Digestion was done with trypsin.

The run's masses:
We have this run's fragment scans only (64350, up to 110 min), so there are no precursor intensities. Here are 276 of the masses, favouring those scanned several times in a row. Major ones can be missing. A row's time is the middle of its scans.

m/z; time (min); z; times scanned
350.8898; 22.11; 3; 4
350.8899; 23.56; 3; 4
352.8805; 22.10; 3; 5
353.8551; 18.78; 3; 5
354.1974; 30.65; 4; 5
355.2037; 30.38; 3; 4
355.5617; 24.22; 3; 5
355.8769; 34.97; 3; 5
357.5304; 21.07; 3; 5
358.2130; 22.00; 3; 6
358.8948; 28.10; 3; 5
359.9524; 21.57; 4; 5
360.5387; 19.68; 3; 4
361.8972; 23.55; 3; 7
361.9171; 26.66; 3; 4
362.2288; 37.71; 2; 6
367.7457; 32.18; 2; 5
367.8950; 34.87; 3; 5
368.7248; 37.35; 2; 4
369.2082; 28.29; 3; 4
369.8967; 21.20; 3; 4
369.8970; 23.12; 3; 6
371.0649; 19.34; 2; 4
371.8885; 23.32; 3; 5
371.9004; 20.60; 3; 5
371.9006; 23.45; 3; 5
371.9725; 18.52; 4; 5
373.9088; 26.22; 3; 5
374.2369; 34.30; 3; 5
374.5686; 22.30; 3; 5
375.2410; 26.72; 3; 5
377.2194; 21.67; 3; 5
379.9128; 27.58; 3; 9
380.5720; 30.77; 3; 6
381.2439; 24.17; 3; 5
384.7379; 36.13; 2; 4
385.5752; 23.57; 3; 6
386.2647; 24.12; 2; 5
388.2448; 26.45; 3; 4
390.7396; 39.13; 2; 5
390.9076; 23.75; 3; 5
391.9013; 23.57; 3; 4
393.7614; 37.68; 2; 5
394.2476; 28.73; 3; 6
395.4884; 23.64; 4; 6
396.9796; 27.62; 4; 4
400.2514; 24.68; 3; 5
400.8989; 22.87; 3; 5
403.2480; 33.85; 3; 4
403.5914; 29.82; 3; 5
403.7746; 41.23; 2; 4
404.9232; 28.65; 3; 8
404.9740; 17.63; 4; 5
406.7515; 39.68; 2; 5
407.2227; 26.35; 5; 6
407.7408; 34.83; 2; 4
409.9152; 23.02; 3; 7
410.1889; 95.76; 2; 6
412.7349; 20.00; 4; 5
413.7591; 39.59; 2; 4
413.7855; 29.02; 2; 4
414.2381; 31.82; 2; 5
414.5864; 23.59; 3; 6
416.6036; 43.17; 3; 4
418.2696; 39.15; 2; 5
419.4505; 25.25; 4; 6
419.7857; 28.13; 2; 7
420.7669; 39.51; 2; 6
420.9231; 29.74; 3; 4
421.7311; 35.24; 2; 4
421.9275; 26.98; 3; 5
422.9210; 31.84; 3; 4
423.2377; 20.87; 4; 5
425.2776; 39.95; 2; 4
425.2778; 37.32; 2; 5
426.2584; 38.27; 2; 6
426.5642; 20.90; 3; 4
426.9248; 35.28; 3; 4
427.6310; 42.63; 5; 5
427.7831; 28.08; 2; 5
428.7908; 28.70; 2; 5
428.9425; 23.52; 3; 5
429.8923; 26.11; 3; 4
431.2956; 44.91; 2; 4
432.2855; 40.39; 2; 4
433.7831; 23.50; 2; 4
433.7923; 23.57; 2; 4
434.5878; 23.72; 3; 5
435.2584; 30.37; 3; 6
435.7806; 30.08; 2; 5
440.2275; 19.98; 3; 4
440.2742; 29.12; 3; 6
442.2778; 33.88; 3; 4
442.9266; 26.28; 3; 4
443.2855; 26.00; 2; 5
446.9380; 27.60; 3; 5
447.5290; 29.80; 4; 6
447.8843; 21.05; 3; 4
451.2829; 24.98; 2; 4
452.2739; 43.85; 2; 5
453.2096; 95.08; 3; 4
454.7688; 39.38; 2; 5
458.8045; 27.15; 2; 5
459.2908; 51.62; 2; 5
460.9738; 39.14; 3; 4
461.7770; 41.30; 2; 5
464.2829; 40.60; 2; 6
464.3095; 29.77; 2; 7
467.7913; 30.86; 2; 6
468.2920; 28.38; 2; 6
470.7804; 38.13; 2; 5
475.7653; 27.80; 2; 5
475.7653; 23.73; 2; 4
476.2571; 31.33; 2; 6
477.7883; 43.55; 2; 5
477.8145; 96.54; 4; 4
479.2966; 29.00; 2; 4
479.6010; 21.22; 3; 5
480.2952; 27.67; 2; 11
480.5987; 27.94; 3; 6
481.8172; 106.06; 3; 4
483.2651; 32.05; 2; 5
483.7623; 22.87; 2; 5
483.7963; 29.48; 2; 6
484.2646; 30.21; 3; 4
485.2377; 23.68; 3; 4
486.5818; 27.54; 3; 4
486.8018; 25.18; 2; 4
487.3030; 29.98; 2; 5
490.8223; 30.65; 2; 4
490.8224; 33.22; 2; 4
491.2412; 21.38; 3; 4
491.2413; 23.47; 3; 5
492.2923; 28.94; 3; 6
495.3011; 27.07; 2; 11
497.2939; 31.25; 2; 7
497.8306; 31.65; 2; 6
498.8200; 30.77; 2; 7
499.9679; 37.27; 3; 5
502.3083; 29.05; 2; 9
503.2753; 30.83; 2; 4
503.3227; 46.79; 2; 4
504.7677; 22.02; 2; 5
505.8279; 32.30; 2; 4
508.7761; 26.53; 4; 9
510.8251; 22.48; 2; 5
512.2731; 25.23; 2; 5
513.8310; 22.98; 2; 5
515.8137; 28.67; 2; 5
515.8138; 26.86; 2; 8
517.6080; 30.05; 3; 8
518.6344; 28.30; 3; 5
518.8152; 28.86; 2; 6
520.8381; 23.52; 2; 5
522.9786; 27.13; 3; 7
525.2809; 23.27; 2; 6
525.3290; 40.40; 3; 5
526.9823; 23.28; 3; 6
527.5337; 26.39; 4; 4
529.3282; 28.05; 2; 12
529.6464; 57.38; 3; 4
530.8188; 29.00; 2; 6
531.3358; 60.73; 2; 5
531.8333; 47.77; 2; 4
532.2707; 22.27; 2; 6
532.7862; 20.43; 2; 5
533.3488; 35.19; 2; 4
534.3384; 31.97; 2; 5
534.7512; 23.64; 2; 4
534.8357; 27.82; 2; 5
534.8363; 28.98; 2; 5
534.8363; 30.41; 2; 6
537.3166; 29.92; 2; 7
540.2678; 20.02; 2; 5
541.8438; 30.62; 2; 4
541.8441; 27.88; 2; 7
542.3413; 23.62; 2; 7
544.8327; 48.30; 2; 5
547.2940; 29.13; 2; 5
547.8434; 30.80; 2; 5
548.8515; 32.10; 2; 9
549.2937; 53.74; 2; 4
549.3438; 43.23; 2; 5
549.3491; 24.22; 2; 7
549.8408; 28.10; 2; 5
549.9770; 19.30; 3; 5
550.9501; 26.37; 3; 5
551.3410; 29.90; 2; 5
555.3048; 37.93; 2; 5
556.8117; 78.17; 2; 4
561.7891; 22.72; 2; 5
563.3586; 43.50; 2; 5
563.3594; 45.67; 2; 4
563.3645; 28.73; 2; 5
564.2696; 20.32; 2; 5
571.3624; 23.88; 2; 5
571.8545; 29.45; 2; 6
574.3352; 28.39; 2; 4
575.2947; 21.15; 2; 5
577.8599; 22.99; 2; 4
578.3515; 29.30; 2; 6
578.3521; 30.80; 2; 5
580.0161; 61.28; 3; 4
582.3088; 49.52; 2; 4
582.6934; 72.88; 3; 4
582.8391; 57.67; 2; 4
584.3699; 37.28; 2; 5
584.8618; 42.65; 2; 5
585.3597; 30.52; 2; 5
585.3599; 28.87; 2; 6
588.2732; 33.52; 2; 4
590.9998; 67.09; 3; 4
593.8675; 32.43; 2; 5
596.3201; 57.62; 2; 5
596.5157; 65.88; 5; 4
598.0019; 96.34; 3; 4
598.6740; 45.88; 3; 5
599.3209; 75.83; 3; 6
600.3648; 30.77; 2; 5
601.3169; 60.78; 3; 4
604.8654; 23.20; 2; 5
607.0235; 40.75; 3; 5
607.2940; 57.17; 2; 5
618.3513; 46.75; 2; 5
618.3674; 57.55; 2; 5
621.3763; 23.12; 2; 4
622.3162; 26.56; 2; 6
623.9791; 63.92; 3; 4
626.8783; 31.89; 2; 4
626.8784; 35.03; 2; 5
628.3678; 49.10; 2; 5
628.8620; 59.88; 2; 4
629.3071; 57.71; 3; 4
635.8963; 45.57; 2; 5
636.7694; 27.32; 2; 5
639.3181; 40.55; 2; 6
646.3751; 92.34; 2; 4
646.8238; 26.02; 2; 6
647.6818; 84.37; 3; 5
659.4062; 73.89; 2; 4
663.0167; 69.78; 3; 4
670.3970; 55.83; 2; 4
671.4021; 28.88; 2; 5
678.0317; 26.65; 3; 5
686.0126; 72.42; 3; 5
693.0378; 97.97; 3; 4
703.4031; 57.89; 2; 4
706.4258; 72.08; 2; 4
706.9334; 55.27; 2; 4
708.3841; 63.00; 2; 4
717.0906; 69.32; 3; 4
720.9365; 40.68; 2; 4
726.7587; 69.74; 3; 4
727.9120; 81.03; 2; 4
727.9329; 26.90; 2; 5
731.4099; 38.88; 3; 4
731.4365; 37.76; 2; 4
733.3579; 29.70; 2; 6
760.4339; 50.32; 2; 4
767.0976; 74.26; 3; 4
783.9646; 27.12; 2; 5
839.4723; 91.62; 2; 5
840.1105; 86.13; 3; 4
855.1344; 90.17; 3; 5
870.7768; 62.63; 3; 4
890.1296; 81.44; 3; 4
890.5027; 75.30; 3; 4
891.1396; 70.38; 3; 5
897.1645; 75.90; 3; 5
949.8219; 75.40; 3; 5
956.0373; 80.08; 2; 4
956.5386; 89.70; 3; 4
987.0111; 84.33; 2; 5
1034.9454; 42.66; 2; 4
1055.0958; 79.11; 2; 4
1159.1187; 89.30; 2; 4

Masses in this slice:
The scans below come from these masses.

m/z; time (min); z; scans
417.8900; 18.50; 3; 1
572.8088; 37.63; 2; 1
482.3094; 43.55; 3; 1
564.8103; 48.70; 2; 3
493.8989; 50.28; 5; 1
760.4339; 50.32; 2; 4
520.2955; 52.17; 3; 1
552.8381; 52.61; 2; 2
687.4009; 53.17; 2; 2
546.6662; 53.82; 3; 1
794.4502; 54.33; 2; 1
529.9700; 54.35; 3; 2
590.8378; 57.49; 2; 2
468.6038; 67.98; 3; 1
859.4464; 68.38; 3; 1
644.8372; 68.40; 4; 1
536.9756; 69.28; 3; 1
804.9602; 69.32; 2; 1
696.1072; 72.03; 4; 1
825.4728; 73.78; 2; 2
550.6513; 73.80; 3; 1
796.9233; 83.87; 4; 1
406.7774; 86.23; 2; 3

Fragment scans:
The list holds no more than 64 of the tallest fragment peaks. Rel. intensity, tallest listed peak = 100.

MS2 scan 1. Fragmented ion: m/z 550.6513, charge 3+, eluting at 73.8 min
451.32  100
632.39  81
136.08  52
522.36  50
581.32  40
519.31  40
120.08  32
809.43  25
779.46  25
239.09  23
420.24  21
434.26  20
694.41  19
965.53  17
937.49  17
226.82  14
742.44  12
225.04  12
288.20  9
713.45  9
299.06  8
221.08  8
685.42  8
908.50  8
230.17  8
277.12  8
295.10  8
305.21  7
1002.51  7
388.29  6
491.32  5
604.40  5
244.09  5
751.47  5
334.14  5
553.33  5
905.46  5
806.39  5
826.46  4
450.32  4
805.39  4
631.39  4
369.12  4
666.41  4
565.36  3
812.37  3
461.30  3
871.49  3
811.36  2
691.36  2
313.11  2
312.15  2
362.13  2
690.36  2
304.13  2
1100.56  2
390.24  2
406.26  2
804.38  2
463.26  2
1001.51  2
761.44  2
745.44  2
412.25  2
Ion assignments:
* 451.32 = y1 +K[TMTpro]
* 713.45 = y3 +YV
* 434.26 = b1 +[TMTpro]-E
* 581.32 = b2 +F
* 694.41 = b3 +L
* 809.43 = b4 +D
* 937.49 = b5 +Q
* 1100.56 = b6 +Y
* 406.26 = a1
* 553.33 = a2
* 666.41 = a3
* 244.09 = int. DQ
* 120.08 = F immonium
* 136.08 = Y immonium
* 305.21 = whole tag
Proposed peptide: [TMTpro]-EFLDQYVK[TMTpro] (firm, 99%)

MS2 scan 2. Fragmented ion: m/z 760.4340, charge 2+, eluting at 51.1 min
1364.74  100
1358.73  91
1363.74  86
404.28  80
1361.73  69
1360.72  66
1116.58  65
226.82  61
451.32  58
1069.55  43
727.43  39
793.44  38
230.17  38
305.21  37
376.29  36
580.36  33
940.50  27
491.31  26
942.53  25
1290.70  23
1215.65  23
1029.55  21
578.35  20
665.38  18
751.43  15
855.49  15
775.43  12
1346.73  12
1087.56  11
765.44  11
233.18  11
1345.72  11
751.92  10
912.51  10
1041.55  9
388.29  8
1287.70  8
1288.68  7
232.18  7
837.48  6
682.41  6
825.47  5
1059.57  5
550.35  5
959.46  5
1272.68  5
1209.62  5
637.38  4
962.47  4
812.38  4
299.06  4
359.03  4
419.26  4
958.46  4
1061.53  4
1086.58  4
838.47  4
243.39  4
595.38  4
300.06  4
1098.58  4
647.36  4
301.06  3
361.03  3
Ion assignments:
* 451.32 = y1 +K[TMTpro]
* 580.36 = y2 +E
* 727.43 = y3 +F
* 855.49 = y4 +Q
* 942.53 = y5 +S
* 1029.55 = y6 +S
* 1116.58 = y7 +S
* 404.28 = b1 +[TMTpro]-V
* 491.31 = b2 +S
* 578.35 = b3 +S
* 665.38 = b4 +S
* 793.44 = b5 +Q
* 940.50 = b6 +F
* 1069.55 = b7 +E
* 837.48 = y4-H2O
* 838.47 = y4-NH3
* 1098.58 = y7-H2O
* 647.36 = b4-H2O
* 775.43 = b5-H2O
* 376.29 = a1
* 550.35 = a3
* 637.38 = a4
* 765.44 = a5
* 912.51 = a6
* 1041.55 = a7
* 751.43 = prec-H2O++
* 751.92 = prec-NH3++
* 305.21 = whole tag
Proposed peptide: [TMTpro]-VSSSQFEK[TMTpro] (firm, 99%)

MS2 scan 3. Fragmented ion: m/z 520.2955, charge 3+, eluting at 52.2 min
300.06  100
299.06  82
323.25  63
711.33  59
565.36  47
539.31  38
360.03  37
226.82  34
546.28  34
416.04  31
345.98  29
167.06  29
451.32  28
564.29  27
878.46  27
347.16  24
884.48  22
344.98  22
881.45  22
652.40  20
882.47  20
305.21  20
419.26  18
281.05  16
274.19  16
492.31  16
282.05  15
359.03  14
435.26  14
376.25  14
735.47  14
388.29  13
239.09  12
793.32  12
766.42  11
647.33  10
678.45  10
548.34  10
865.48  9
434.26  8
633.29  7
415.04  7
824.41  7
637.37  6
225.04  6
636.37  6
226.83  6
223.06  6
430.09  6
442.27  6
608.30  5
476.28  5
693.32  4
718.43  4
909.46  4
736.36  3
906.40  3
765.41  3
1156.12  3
Ion assignments:
* 451.32 = y1 +K[TMTpro]
* 565.36 = y2 +N
* 678.45 = y3 +L
* 735.47 = y4 +G
* 564.29 = b3 +[TMTpro]-DGS
* 711.33 = b4 +M[Oxidation]
* 824.41 = b5 +I
* 548.34 = y2-NH3
* 718.43 = y4-NH3
* 546.28 = b3-H2O
* 647.33 = b4-CH4SO
* 693.32 = b4-H2O
* 305.21 = whole tag
Proposed peptide: [TMTpro]-DGSM[Oxidation]IGLNK[TMTpro] (firm, 99%)

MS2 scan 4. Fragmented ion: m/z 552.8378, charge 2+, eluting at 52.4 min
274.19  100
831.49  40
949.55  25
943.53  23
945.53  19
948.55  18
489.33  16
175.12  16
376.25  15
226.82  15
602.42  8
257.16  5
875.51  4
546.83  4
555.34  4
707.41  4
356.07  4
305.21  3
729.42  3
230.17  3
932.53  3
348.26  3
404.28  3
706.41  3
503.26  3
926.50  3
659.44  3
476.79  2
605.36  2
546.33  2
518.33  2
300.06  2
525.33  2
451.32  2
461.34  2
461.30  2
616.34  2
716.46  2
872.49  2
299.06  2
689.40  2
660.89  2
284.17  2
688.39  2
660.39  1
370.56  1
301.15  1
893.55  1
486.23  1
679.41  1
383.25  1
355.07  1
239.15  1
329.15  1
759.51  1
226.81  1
Ion assignments:
* 175.12 = y1 +R
* 274.19 = y2 +V
* 503.26 = y5 +GGD
* 616.34 = y6 +I
* 729.42 = y7 +L
* 376.25 = b1 +[TMTpro]-A
* 489.33 = b2 +L
* 602.42 = b3 +I
* 659.44 = b4 +G
* 716.46 = b5 +G
* 831.49 = b6 +D
* 257.16 = y2-NH3
* 486.23 = y5-NH3
* 348.26 = a1
* 461.34 = a2
* 329.15 = int. GGDV
* 305.21 = whole tag
Proposed peptide: [TMTpro]-ALIGGDVR (firm, 99%)

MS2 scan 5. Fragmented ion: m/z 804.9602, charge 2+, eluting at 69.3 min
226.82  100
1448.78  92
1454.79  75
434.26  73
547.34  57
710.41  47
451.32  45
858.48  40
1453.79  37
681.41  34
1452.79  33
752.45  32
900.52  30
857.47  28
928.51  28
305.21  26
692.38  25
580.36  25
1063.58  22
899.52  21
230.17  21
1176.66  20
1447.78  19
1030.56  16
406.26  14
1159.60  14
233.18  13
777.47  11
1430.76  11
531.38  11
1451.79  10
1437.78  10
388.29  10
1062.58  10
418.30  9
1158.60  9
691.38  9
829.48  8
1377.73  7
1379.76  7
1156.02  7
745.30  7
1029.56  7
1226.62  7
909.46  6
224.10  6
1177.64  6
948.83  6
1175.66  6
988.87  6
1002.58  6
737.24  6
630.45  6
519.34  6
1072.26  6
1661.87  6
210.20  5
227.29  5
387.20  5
Ion assignments:
* 451.32 = y1 +K[TMTpro]
* 580.36 = y2 +E
* 681.41 = y3 +T
* 752.45 = y4 +A
* 899.52 = y5 +F
* 1062.58 = y6 +Y
* 1175.66 = y7 +L
* 434.26 = b1 +[TMTpro]-E
* 547.34 = b2 +L
* 710.41 = b3 +Y
* 857.47 = b4 +F
* 928.51 = b5 +A
* 1029.56 = b6 +T
* 1158.60 = b7 +E
* 406.26 = a1
* 519.34 = a2
* 829.48 = a4
* 900.52 = a5
* 305.21 = whole tag
Proposed peptide: [TMTpro]-ELYFATEK[TMTpro] (firm, 99%)

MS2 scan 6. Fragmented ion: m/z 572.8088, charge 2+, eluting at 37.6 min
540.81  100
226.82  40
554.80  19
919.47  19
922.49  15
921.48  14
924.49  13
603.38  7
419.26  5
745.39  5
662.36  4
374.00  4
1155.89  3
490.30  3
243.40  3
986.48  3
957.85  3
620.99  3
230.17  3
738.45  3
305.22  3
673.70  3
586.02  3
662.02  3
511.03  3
Ion assignments:
* 419.26 = b1 +[TMTpro]-N
* 490.30 = b2 +A
* 603.38 = b3 +I
* 662.36 = y6-CH4SO
* 540.81 = prec-CH4SO++
* 305.22 = whole tag
Proposed peptide: [TMTpro]-NAIYGM[Oxidation]R (good, 90%)

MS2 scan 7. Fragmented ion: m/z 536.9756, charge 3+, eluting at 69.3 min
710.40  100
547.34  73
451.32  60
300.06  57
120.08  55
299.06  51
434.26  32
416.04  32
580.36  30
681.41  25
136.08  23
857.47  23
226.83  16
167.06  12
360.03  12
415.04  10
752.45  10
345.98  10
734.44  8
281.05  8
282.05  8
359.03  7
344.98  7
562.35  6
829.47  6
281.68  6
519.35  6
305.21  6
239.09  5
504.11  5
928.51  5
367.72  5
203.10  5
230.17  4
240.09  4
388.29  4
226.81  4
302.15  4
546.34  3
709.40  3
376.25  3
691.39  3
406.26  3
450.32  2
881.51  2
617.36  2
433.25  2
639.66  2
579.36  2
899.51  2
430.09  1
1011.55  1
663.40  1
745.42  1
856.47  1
The same neutral mass as scan 5, at another charge and at about the same time. The peaks in common include that scan's b3, b4, b5, y1, y2, y3, y4 and y5.
Ion assignments:
* 451.32 = y1 +K[TMTpro]
* 580.36 = y2 +E
* 681.41 = y3 +T
* 752.45 = y4 +A
* 899.51 = y5 +F
* 434.26 = b1 +[TMTpro]-E
* 547.34 = b2 +L
* 710.40 = b3 +Y
* 857.47 = b4 +F
* 928.51 = b5 +A
* 562.35 = y2-H2O
* 281.68 = y2-H2O++
* 663.40 = y3-H2O
* 734.44 = y4-H2O
* 367.72 = y4-H2O++
* 881.51 = y5-H2O
* 1011.55 = b6-H2O
* 406.26 = a1
* 519.35 = a2
* 829.47 = a4
* 120.08 = F immonium
* 136.08 = Y immonium
* 305.21 = whole tag
Proposed peptide: [TMTpro]-ELYFATEK[TMTpro] (firm, 99%)

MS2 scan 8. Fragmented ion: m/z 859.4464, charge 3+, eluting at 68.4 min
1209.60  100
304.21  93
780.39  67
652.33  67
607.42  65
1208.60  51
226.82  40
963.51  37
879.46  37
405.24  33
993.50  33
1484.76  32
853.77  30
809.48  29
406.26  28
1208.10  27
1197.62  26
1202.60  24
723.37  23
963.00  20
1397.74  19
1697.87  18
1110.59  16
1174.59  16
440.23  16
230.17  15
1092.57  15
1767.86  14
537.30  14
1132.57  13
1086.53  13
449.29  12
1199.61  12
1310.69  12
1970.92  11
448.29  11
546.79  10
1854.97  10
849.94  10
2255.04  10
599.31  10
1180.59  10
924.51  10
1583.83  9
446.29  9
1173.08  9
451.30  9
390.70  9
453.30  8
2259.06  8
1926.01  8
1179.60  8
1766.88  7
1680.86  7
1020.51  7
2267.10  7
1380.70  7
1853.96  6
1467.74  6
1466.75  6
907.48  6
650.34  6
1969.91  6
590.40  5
Ion assignments:
* 607.42 = y2 +K[TMTpro]R
* 304.21 = y2++
* 809.48 = y4 +SD
* 405.24 = y4++
* 924.51 = y5 +D
* 1110.59 = y6 +W
* 1197.62 = y7 +S
* 599.31 = y7++
* 1310.69 = y8 +L
* 1397.74 = y9 +S
* 1484.76 = y10 +S
* 1583.83 = y11 +V
* 1697.87 = y12 +N
* 1853.96 = y14 +GV
* 963.00 = y15++ +A
* 1020.51 = y16++ +D
* 406.26 = b1 +[TMTpro]-T
* 537.30 = b2 +M
* 652.33 = b3 +D
* 723.37 = b4 +A
* 780.39 = b5 +G
* 879.46 = b6 +V
* 993.50 = b7 +N
* 1092.57 = b8 +V
* 1179.60 = b9 +S
* 1466.75 = b12 +SLS
* 1767.86 = b14 +WD
* 1969.91 = b16 +SD
* 590.40 = y2-NH3
* 907.48 = y5-NH3
* 546.79 = y6-H2O++
* 1180.59 = y7-NH3
* 1380.70 = y9-NH3
* 1467.74 = y10-NH3
* 1680.86 = y12-NH3
* 853.77 = prec-NH3+++
* 963.51 = y15++ iso1
* 1854.97 = y14 iso1
* 1970.92 = b16 iso1
Proposed peptide: [TMTpro]-TMDAGVNVSSLSWDSDK[TMTpro]R (firm, 99%)

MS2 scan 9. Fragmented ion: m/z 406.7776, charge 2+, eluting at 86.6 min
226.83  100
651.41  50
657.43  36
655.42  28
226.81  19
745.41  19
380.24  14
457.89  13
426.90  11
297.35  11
Ion assignments: -
Proposed peptide: no reliable match

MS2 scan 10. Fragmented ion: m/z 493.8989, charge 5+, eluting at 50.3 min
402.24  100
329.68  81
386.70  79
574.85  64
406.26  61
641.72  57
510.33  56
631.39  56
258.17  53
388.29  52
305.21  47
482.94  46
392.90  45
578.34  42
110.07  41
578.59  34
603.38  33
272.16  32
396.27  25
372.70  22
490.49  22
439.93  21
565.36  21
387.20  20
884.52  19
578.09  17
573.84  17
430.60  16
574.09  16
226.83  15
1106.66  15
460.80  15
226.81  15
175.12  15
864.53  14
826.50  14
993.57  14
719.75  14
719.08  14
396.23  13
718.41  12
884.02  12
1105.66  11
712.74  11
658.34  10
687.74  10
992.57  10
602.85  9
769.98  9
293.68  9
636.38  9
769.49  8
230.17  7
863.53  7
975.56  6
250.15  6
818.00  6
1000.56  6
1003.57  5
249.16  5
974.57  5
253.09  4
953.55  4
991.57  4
Ion assignments:
* 175.12 = y1 +R
* 396.27 = y4++ +AIK[TMTpro]
* 460.80 = y5++ +E
* 510.33 = y6++ +V
* 406.26 = b1 +[TMTpro]-T
* 272.16 = b2++ +H
* 658.34 = b3 +D
* 329.68 = b3++
* 386.70 = b4++ +N
* 602.85 = b5++ +K[TMTpro]
* 402.24 = b5+++
* 439.93 = b6+++ +L
* 110.07 = H immonium
* 305.21 = whole tag
Proposed peptide: [TMTpro]-THDNK[TMTpro]LQVEAIK[TMTpro]R selected as M+1 (fair, 75%)

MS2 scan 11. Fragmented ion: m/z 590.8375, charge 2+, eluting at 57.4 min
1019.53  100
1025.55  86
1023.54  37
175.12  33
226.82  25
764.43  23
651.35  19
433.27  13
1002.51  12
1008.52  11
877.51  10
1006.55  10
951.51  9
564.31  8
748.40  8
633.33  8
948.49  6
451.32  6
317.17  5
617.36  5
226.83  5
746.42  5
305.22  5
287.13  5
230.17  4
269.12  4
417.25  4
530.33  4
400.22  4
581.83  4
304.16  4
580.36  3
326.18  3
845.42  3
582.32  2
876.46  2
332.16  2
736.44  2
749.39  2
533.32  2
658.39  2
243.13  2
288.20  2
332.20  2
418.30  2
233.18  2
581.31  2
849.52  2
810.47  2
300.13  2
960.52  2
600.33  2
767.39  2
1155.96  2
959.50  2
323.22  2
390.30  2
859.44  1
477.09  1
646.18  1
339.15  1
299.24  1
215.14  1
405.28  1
Ion assignments:
* 175.12 = y1 +R
* 304.16 = y2 +E
* 417.25 = y3 +L
* 530.33 = y4 +L
* 617.36 = y5 +S
* 748.40 = y6 +M
* 433.27 = b1 +[TMTpro]-Q
* 564.31 = b2 +M
* 651.35 = b3 +S
* 764.43 = b4 +L
* 877.51 = b5 +L
* 1006.55 = b6 +E
* 287.13 = y2-NH3
* 400.22 = y3-NH3
* 600.33 = y5-NH3
* 633.33 = b3-H2O
* 746.42 = b4-H2O
* 405.28 = a1
* 736.44 = a4
* 849.52 = a5
* 581.83 = prec-H2O++
* 582.32 = prec-NH3++
* 332.16 = int. MSL
* 305.22 = whole tag
Proposed peptide: [TMTpro]-QMSLLER (firm, 99%)

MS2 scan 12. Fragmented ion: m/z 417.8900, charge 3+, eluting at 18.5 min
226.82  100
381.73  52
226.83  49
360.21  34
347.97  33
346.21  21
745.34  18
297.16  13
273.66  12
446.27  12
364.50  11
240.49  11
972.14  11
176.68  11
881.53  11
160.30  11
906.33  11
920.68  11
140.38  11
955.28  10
Ion assignments: -
Proposed peptide: no peptide assigned

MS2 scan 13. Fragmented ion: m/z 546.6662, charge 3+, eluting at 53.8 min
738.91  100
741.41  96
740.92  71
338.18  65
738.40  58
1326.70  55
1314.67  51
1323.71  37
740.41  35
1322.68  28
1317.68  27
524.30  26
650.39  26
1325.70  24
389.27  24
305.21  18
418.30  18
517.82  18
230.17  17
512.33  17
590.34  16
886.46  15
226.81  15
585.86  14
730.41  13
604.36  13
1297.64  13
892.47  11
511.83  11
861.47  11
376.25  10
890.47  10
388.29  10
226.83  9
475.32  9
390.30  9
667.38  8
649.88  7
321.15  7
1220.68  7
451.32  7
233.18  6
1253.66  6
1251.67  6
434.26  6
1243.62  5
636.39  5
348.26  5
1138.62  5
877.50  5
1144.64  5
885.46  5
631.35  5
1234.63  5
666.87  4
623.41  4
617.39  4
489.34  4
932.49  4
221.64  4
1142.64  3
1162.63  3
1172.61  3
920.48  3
Ion assignments:
* 389.27 = y4++
* 517.82 = y7++ +AAD
* 1220.68 = y9 +AD
* 418.30 = b1 +[TMTpro]-L
* 489.34 = b2 +A
* 604.36 = b3 +D
* 861.47 = b6 +AAD
* 932.49 = b7 +A
* 390.30 = a1
* 305.21 = whole tag
Proposed peptide: [TMTpro]-LADAADAVK[TMTpro]R (speculative, 35%)

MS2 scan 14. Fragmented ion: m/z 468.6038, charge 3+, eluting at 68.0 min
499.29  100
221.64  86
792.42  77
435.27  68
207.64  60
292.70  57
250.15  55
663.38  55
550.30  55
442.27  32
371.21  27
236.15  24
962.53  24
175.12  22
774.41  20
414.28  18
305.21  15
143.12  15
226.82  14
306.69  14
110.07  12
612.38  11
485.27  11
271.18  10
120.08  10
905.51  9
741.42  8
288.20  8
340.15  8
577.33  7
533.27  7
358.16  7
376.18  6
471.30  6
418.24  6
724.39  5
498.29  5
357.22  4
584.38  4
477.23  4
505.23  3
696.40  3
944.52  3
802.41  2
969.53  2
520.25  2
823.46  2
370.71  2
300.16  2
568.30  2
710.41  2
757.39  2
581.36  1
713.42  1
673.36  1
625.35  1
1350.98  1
Ion assignments:
* 175.12 = y1 +R
* 288.20 = y2 +I
* 435.27 = y3 +F
* 550.30 = y4 +D
* 663.38 = y5 +I
* 792.42 = y6 +E
* 905.51 = y7 +I
* 962.53 = y8 +G
* 442.27 = b1 +[TMTpro]-H
* 221.64 = b1++
* 499.29 = b2 +G
* 250.15 = b2++
* 612.38 = b3 +I
* 306.69 = b3++
* 741.42 = b4 +E
* 371.21 = b4++
* 969.53 = b6 +ID
* 485.27 = b6++
* 271.18 = y2-NH3
* 418.24 = y3-NH3
* 533.27 = y4-NH3
* 774.41 = y6-H2O
* 944.52 = y8-H2O
* 414.28 = a1
* 471.30 = a2
* 584.38 = a3
* 300.16 = int. GIE
* 340.15 = int. EID-H2O
* 358.16 = int. EID
* 376.18 = int. IDF
* 505.23 = int. EIDF
* 110.07 = H immonium
* 120.08 = F immonium
* 305.21 = whole tag
Proposed peptide: [TMTpro]-HGIEIDFIR (firm, 99%)

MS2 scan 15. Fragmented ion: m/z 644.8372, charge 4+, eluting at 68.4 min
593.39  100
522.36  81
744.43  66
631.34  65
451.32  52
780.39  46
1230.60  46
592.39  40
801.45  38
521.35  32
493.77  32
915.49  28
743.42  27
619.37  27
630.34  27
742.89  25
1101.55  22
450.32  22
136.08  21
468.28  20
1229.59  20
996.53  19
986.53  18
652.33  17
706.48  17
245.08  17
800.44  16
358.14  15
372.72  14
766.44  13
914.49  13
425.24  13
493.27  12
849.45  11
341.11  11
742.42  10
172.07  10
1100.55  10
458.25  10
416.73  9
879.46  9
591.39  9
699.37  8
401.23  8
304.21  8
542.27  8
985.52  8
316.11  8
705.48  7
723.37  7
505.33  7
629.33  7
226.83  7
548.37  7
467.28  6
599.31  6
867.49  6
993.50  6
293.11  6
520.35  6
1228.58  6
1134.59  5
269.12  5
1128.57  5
The same neutral mass as scan 8, at another charge and at about the same time. The peaks in common include that scan's b3, b4, b5, b6, b7, y2++ and y7++.
Ion assignments:
* 304.21 = y2++ +K[TMTpro]R
* 599.31 = y7++
* 699.37 = y9++ +SL
* 742.89 = y10++ +S
* 849.45 = y12++ +NV
* 652.33 = b3 +[TMTpro]-TMD
* 723.37 = b4 +A
* 780.39 = b5 +G
* 879.46 = b6 +V
* 993.50 = b7 +N
Proposed peptide: [TMTpro]-TMDAGVNVSSLSWDSDK[TMTpro]R (good, 90%)

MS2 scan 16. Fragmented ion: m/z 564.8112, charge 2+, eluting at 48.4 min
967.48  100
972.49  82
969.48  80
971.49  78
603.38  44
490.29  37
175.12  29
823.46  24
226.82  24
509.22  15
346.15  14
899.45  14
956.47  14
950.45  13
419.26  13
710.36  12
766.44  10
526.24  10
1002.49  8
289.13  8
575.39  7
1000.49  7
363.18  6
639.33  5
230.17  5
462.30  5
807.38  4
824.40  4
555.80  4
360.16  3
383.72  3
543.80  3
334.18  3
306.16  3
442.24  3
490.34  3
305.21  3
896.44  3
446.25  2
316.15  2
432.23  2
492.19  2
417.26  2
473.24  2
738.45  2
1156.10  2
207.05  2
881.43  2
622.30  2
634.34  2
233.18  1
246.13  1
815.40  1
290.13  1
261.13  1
Relative to scan 6, this peptide measures about 16.00 Da lighter. The peaks in common include scan 6's b1, b2 and b3.
Ion assignments:
* 175.12 = y1 +R
* 306.16 = y2 +M
* 363.18 = y3 +G
* 526.24 = y4 +Y
* 639.33 = y5 +I
* 710.36 = y6 +A
* 419.26 = b1 +[TMTpro]-N
* 490.29 = b2 +A
* 603.38 = b3 +I
* 766.44 = b4 +Y
* 823.46 = b5 +G
* 289.13 = y2-NH3
* 346.15 = y3-NH3
* 509.22 = y4-NH3
* 622.30 = y5-NH3
* 462.30 = a2
* 575.39 = a3
* 738.45 = a4
* 555.80 = prec-H2O++
* 334.18 = int. IYG
* 305.21 = whole tag
Proposed peptide: [TMTpro]-NAIYGMR (firm, 99%)

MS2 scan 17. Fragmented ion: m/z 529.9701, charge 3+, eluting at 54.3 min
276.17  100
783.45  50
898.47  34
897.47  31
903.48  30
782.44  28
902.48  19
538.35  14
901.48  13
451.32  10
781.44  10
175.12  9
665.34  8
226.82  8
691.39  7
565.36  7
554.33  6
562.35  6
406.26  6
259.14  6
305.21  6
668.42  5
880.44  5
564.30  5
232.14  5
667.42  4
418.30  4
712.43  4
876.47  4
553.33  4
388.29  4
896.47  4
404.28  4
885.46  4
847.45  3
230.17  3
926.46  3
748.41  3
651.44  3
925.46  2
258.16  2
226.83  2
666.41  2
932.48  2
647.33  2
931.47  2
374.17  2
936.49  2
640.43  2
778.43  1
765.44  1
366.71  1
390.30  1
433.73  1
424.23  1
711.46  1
Ion assignments:
* 451.32 = y1 +K[TMTpro]
* 565.36 = y2 +N
* 712.43 = y3 +F
* 418.30 = b1 +[TMTpro]-L
* 562.35 = b3 +SG
* 691.39 = b4 +E
* 748.41 = b5 +G
* 876.47 = b6 +Q
* 390.30 = a1
* 305.21 = whole tag
Proposed peptide: [TMTpro]-LSGEGQFNK[TMTpro] (good, 90%)

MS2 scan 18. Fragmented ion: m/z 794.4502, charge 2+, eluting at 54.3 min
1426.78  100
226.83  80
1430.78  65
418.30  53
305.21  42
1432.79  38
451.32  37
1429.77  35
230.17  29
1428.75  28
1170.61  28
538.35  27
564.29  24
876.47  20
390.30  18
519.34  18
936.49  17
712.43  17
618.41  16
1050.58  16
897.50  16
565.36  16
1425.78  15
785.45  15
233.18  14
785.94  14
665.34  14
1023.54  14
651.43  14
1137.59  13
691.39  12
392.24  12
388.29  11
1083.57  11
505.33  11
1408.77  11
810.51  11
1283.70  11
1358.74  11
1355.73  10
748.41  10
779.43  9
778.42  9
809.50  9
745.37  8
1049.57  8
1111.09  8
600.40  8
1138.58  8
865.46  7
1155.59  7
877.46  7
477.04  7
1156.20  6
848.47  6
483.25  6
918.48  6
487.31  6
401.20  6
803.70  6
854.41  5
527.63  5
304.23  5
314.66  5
The same neutral mass as scan 17, at another charge and at about the same time. Recurring here: scan 17's b1, b4, b5, b6, y1, y2 and y3.
Ion assignments:
* 451.32 = y1 +K[TMTpro]
* 565.36 = y2 +N
* 712.43 = y3 +F
* 897.50 = y5 +GQ
* 1083.57 = y7 +GE
* 1170.61 = y8 +S
* 418.30 = b1 +[TMTpro]-L
* 505.33 = b2 +S
* 691.39 = b4 +GE
* 748.41 = b5 +G
* 876.47 = b6 +Q
* 1023.54 = b7 +F
* 1137.59 = b8 +N
* 487.31 = b2-H2O
* 390.30 = a1
* 785.45 = prec-H2O++
* 785.94 = prec-NH3++
* 305.21 = whole tag
Proposed peptide: [TMTpro]-LSGEGQFNK[TMTpro] (firm, 99%)
Apparently also in the isolation window: [TMTpro]-SGDTLSAISK[TMTpro], 2+, precursor 793.97. Ions: y2 538.35, b3 564.29, y3 651.43, b4 665.34, b5 778.42, y5 809.50, b6 865.46, b7 936.49

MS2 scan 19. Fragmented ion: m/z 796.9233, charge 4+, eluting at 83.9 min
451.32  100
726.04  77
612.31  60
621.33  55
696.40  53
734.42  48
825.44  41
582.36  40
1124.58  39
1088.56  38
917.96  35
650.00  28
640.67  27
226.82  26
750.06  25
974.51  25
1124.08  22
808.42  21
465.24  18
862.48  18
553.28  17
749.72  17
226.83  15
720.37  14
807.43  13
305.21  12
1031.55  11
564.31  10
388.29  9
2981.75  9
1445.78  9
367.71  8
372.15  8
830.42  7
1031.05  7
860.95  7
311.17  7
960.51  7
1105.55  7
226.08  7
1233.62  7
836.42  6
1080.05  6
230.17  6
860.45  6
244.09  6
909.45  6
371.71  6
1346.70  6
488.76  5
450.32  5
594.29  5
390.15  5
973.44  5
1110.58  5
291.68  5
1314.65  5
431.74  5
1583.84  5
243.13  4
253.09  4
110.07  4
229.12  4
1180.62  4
Ion assignments:
* 451.32 = y1 +K[TMTpro]
* 582.36 = y2 +M
* 291.68 = y2++
* 696.40 = y3 +N
* 825.44 = y4 +E
* 465.24 = b1 +[TMTpro]-C[Carbamidomethyl]
* 564.31 = b2 +V
* 621.33 = b3 +G
* 734.42 = b4 +I
* 862.48 = b5 +Q
* 1105.55 = b7 +NE
* 1233.62 = b8 +Q
* 1346.70 = b9 +L
* 1445.78 = b10 +V
* 860.45 = b12++ +HH
* 917.96 = b13++ +D
* 612.31 = b13+++
* 974.51 = b14++ +I
* 650.00 = b14+++
* 1031.05 = b15++ +I
* 1088.56 = b16++ +D
* 726.04 = b16+++
* 1124.08 = b17++ +A
* 749.72 = b17+++
* 1180.62 = b18++ +I
* 807.43 = y4-H2O
* 808.42 = y4-NH3
* 909.45 = b13-NH3++
* 1080.05 = b16-NH3++
* 226.08 = int. NE-H2O
* 229.12 = int. DI
* 243.13 = int. IE
* 244.09 = int. NE
* 253.09 = int. HD
* 372.15 = int. QNE
* 390.15 = int. HHD
* 110.07 = H immonium
* 305.21 = whole tag
* 750.06 = b17+++ iso1
* 860.95 = b12++ iso1
* 1031.55 = b15++ iso1
* 1124.58 = b17++ iso1
Proposed peptide: [TMTpro]-C[Carbamidomethyl]VGIQNEQLVHHDIIDAIENMK[TMTpro] (firm, 99%)

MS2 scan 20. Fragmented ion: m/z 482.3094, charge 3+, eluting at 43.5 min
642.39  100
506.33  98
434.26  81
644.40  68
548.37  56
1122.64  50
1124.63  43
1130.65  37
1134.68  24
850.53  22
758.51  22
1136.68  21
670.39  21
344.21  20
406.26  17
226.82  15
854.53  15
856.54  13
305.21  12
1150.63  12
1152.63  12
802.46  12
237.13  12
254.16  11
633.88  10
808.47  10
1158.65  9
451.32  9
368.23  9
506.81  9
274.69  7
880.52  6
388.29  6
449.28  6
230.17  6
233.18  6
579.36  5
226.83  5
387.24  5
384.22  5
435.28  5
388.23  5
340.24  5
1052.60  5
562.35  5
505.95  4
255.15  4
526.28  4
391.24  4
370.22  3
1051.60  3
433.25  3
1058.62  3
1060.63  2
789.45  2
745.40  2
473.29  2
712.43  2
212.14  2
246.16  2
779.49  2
Ion assignments:
* 451.32 = y1 +K[TMTpro]
* 548.37 = y2 +P
* 274.69 = y2++
* 758.51 = y4 +PL
* 506.33 = y6++ +PR
* 434.26 = b1 +[TMTpro]-E
* 344.21 = b3++ +PR
* 449.28 = b5++ +PL
* 670.39 = b3-NH3
* 384.22 = b4-NH3++
* 880.52 = b5-NH3
* 406.26 = a1
* 305.21 = whole tag
Proposed peptide: [TMTpro]-EPRPLPK[TMTpro] (good, 85%)

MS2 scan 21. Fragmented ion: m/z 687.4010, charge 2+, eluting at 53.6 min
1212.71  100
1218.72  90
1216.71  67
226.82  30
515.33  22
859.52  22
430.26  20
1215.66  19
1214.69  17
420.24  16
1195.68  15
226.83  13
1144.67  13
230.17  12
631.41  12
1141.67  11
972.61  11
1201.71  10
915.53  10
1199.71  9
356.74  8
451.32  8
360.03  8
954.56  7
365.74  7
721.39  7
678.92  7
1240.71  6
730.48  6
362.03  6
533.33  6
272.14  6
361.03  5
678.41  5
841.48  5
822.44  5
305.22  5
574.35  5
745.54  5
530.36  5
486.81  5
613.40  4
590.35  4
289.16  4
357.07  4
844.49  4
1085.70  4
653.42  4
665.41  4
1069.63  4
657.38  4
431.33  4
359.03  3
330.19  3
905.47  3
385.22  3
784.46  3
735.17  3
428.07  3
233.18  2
Ion assignments:
* 451.32 = y1 +K[TMTpro]
* 784.46 = y4 +ADF
* 841.48 = y5 +G
* 954.56 = y6 +L
* 420.24 = b1 +[TMTpro]-D
* 533.33 = b2 +L
* 590.35 = b3 +G
* 905.47 = b6-H2O
* 678.41 = prec-H2O++
* 305.22 = whole tag
Proposed peptide: [TMTpro]-DLGADFK[TMTpro] (tentative, 55%)

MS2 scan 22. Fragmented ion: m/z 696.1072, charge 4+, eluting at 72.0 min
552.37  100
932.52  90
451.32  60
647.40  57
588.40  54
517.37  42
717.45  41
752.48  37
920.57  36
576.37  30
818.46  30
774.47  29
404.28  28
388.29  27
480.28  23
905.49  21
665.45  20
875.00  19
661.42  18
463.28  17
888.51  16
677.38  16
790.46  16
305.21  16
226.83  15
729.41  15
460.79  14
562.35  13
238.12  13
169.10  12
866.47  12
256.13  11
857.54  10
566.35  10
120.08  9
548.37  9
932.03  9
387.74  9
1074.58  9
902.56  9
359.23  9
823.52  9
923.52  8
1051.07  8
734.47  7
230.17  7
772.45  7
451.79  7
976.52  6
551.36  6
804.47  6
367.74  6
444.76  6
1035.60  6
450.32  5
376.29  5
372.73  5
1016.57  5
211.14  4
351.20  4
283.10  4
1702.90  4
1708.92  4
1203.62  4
Ion assignments:
* 451.32 = y1 +K[TMTpro]
* 566.35 = y2 +D
* 729.41 = y3 +Y
* 866.47 = y4 +H
* 463.28 = b2 +[TMTpro]-TG
* 576.37 = b3 +I
* 647.40 = b4 +A
* 857.54 = b6 +PL
* 548.37 = a3
* 120.08 = F immonium
* 305.21 = whole tag
Proposed peptide: [TMTpro]-TGIAPLFNEEQM[Oxidation]TYHYDK[TMTpro] (good, 90%)

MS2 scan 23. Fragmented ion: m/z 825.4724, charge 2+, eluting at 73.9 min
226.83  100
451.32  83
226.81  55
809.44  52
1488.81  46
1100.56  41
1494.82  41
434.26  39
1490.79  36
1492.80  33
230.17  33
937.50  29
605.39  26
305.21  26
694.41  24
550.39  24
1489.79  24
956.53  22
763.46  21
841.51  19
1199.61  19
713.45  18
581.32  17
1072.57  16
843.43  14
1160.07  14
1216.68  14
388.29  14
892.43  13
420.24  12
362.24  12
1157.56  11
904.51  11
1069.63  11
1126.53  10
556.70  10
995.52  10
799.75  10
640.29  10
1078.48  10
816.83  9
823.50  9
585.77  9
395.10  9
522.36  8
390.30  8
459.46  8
The same neutral mass as scan 1, in a different charge state and at about the same time. Shared peaks include scan 1's b1, b2, b3, b4, b5, b6, y1 and y3.
Ion assignments:
* 451.32 = y1 +K[TMTpro]
* 550.39 = y2 +V
* 713.45 = y3 +Y
* 841.51 = y4 +Q
* 956.53 = y5 +D
* 1069.63 = y6 +L
* 1216.68 = y7 +F
* 434.26 = b1 +[TMTpro]-E
* 581.32 = b2 +F
* 694.41 = b3 +L
* 809.44 = b4 +D
* 937.50 = b5 +Q
* 1100.56 = b6 +Y
* 1199.61 = b7 +V
* 823.50 = y4-H2O
* 1072.57 = a6
* 305.21 = whole tag
Proposed peptide: [TMTpro]-EFLDQYVK[TMTpro] (firm, 99%)

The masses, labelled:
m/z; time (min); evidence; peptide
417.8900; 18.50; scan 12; no label
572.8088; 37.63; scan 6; [TMTpro]-NAIYGM[Oxidation]R
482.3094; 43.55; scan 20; [TMTpro]-EPRPLPK[TMTpro]
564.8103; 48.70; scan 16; [TMTpro]-NAIYGMR
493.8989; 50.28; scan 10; [TMTpro]-THDNK[TMTpro]LQVEAIK[TMTpro]R selected as M+1 (uncertain)
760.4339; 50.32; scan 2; [TMTpro]-VSSSQFEK[TMTpro]
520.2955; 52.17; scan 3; [TMTpro]-DGSM[Oxidation]IGLNK[TMTpro]
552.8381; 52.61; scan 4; [TMTpro]-ALIGGDVR
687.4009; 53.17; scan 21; [TMTpro]-DLGADFK[TMTpro] (uncertain)
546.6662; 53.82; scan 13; [TMTpro]-LADAADAVK[TMTpro]R (only a guess)
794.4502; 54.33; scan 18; [TMTpro]-LSGEGQFNK[TMTpro]
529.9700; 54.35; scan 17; [TMTpro]-LSGEGQFNK[TMTpro]
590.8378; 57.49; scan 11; [TMTpro]-QMSLLER
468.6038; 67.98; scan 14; [TMTpro]-HGIEIDFIR
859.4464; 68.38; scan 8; [TMTpro]-TMDAGVNVSSLSWDSDK[TMTpro]R
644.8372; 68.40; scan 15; [TMTpro]-TMDAGVNVSSLSWDSDK[TMTpro]R
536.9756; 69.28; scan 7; [TMTpro]-ELYFATEK[TMTpro]
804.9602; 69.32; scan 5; [TMTpro]-ELYFATEK[TMTpro]
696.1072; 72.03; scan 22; [TMTpro]-TGIAPLFNEEQM[Oxidation]TYHYDK[TMTpro]
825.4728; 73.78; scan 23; [TMTpro]-EFLDQYVK[TMTpro]
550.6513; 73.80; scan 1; [TMTpro]-EFLDQYVK[TMTpro]
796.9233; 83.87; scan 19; [TMTpro]-C[Carbamidomethyl]VGIQNEQLVHHDIIDAIENMK[TMTpro]
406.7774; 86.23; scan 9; no label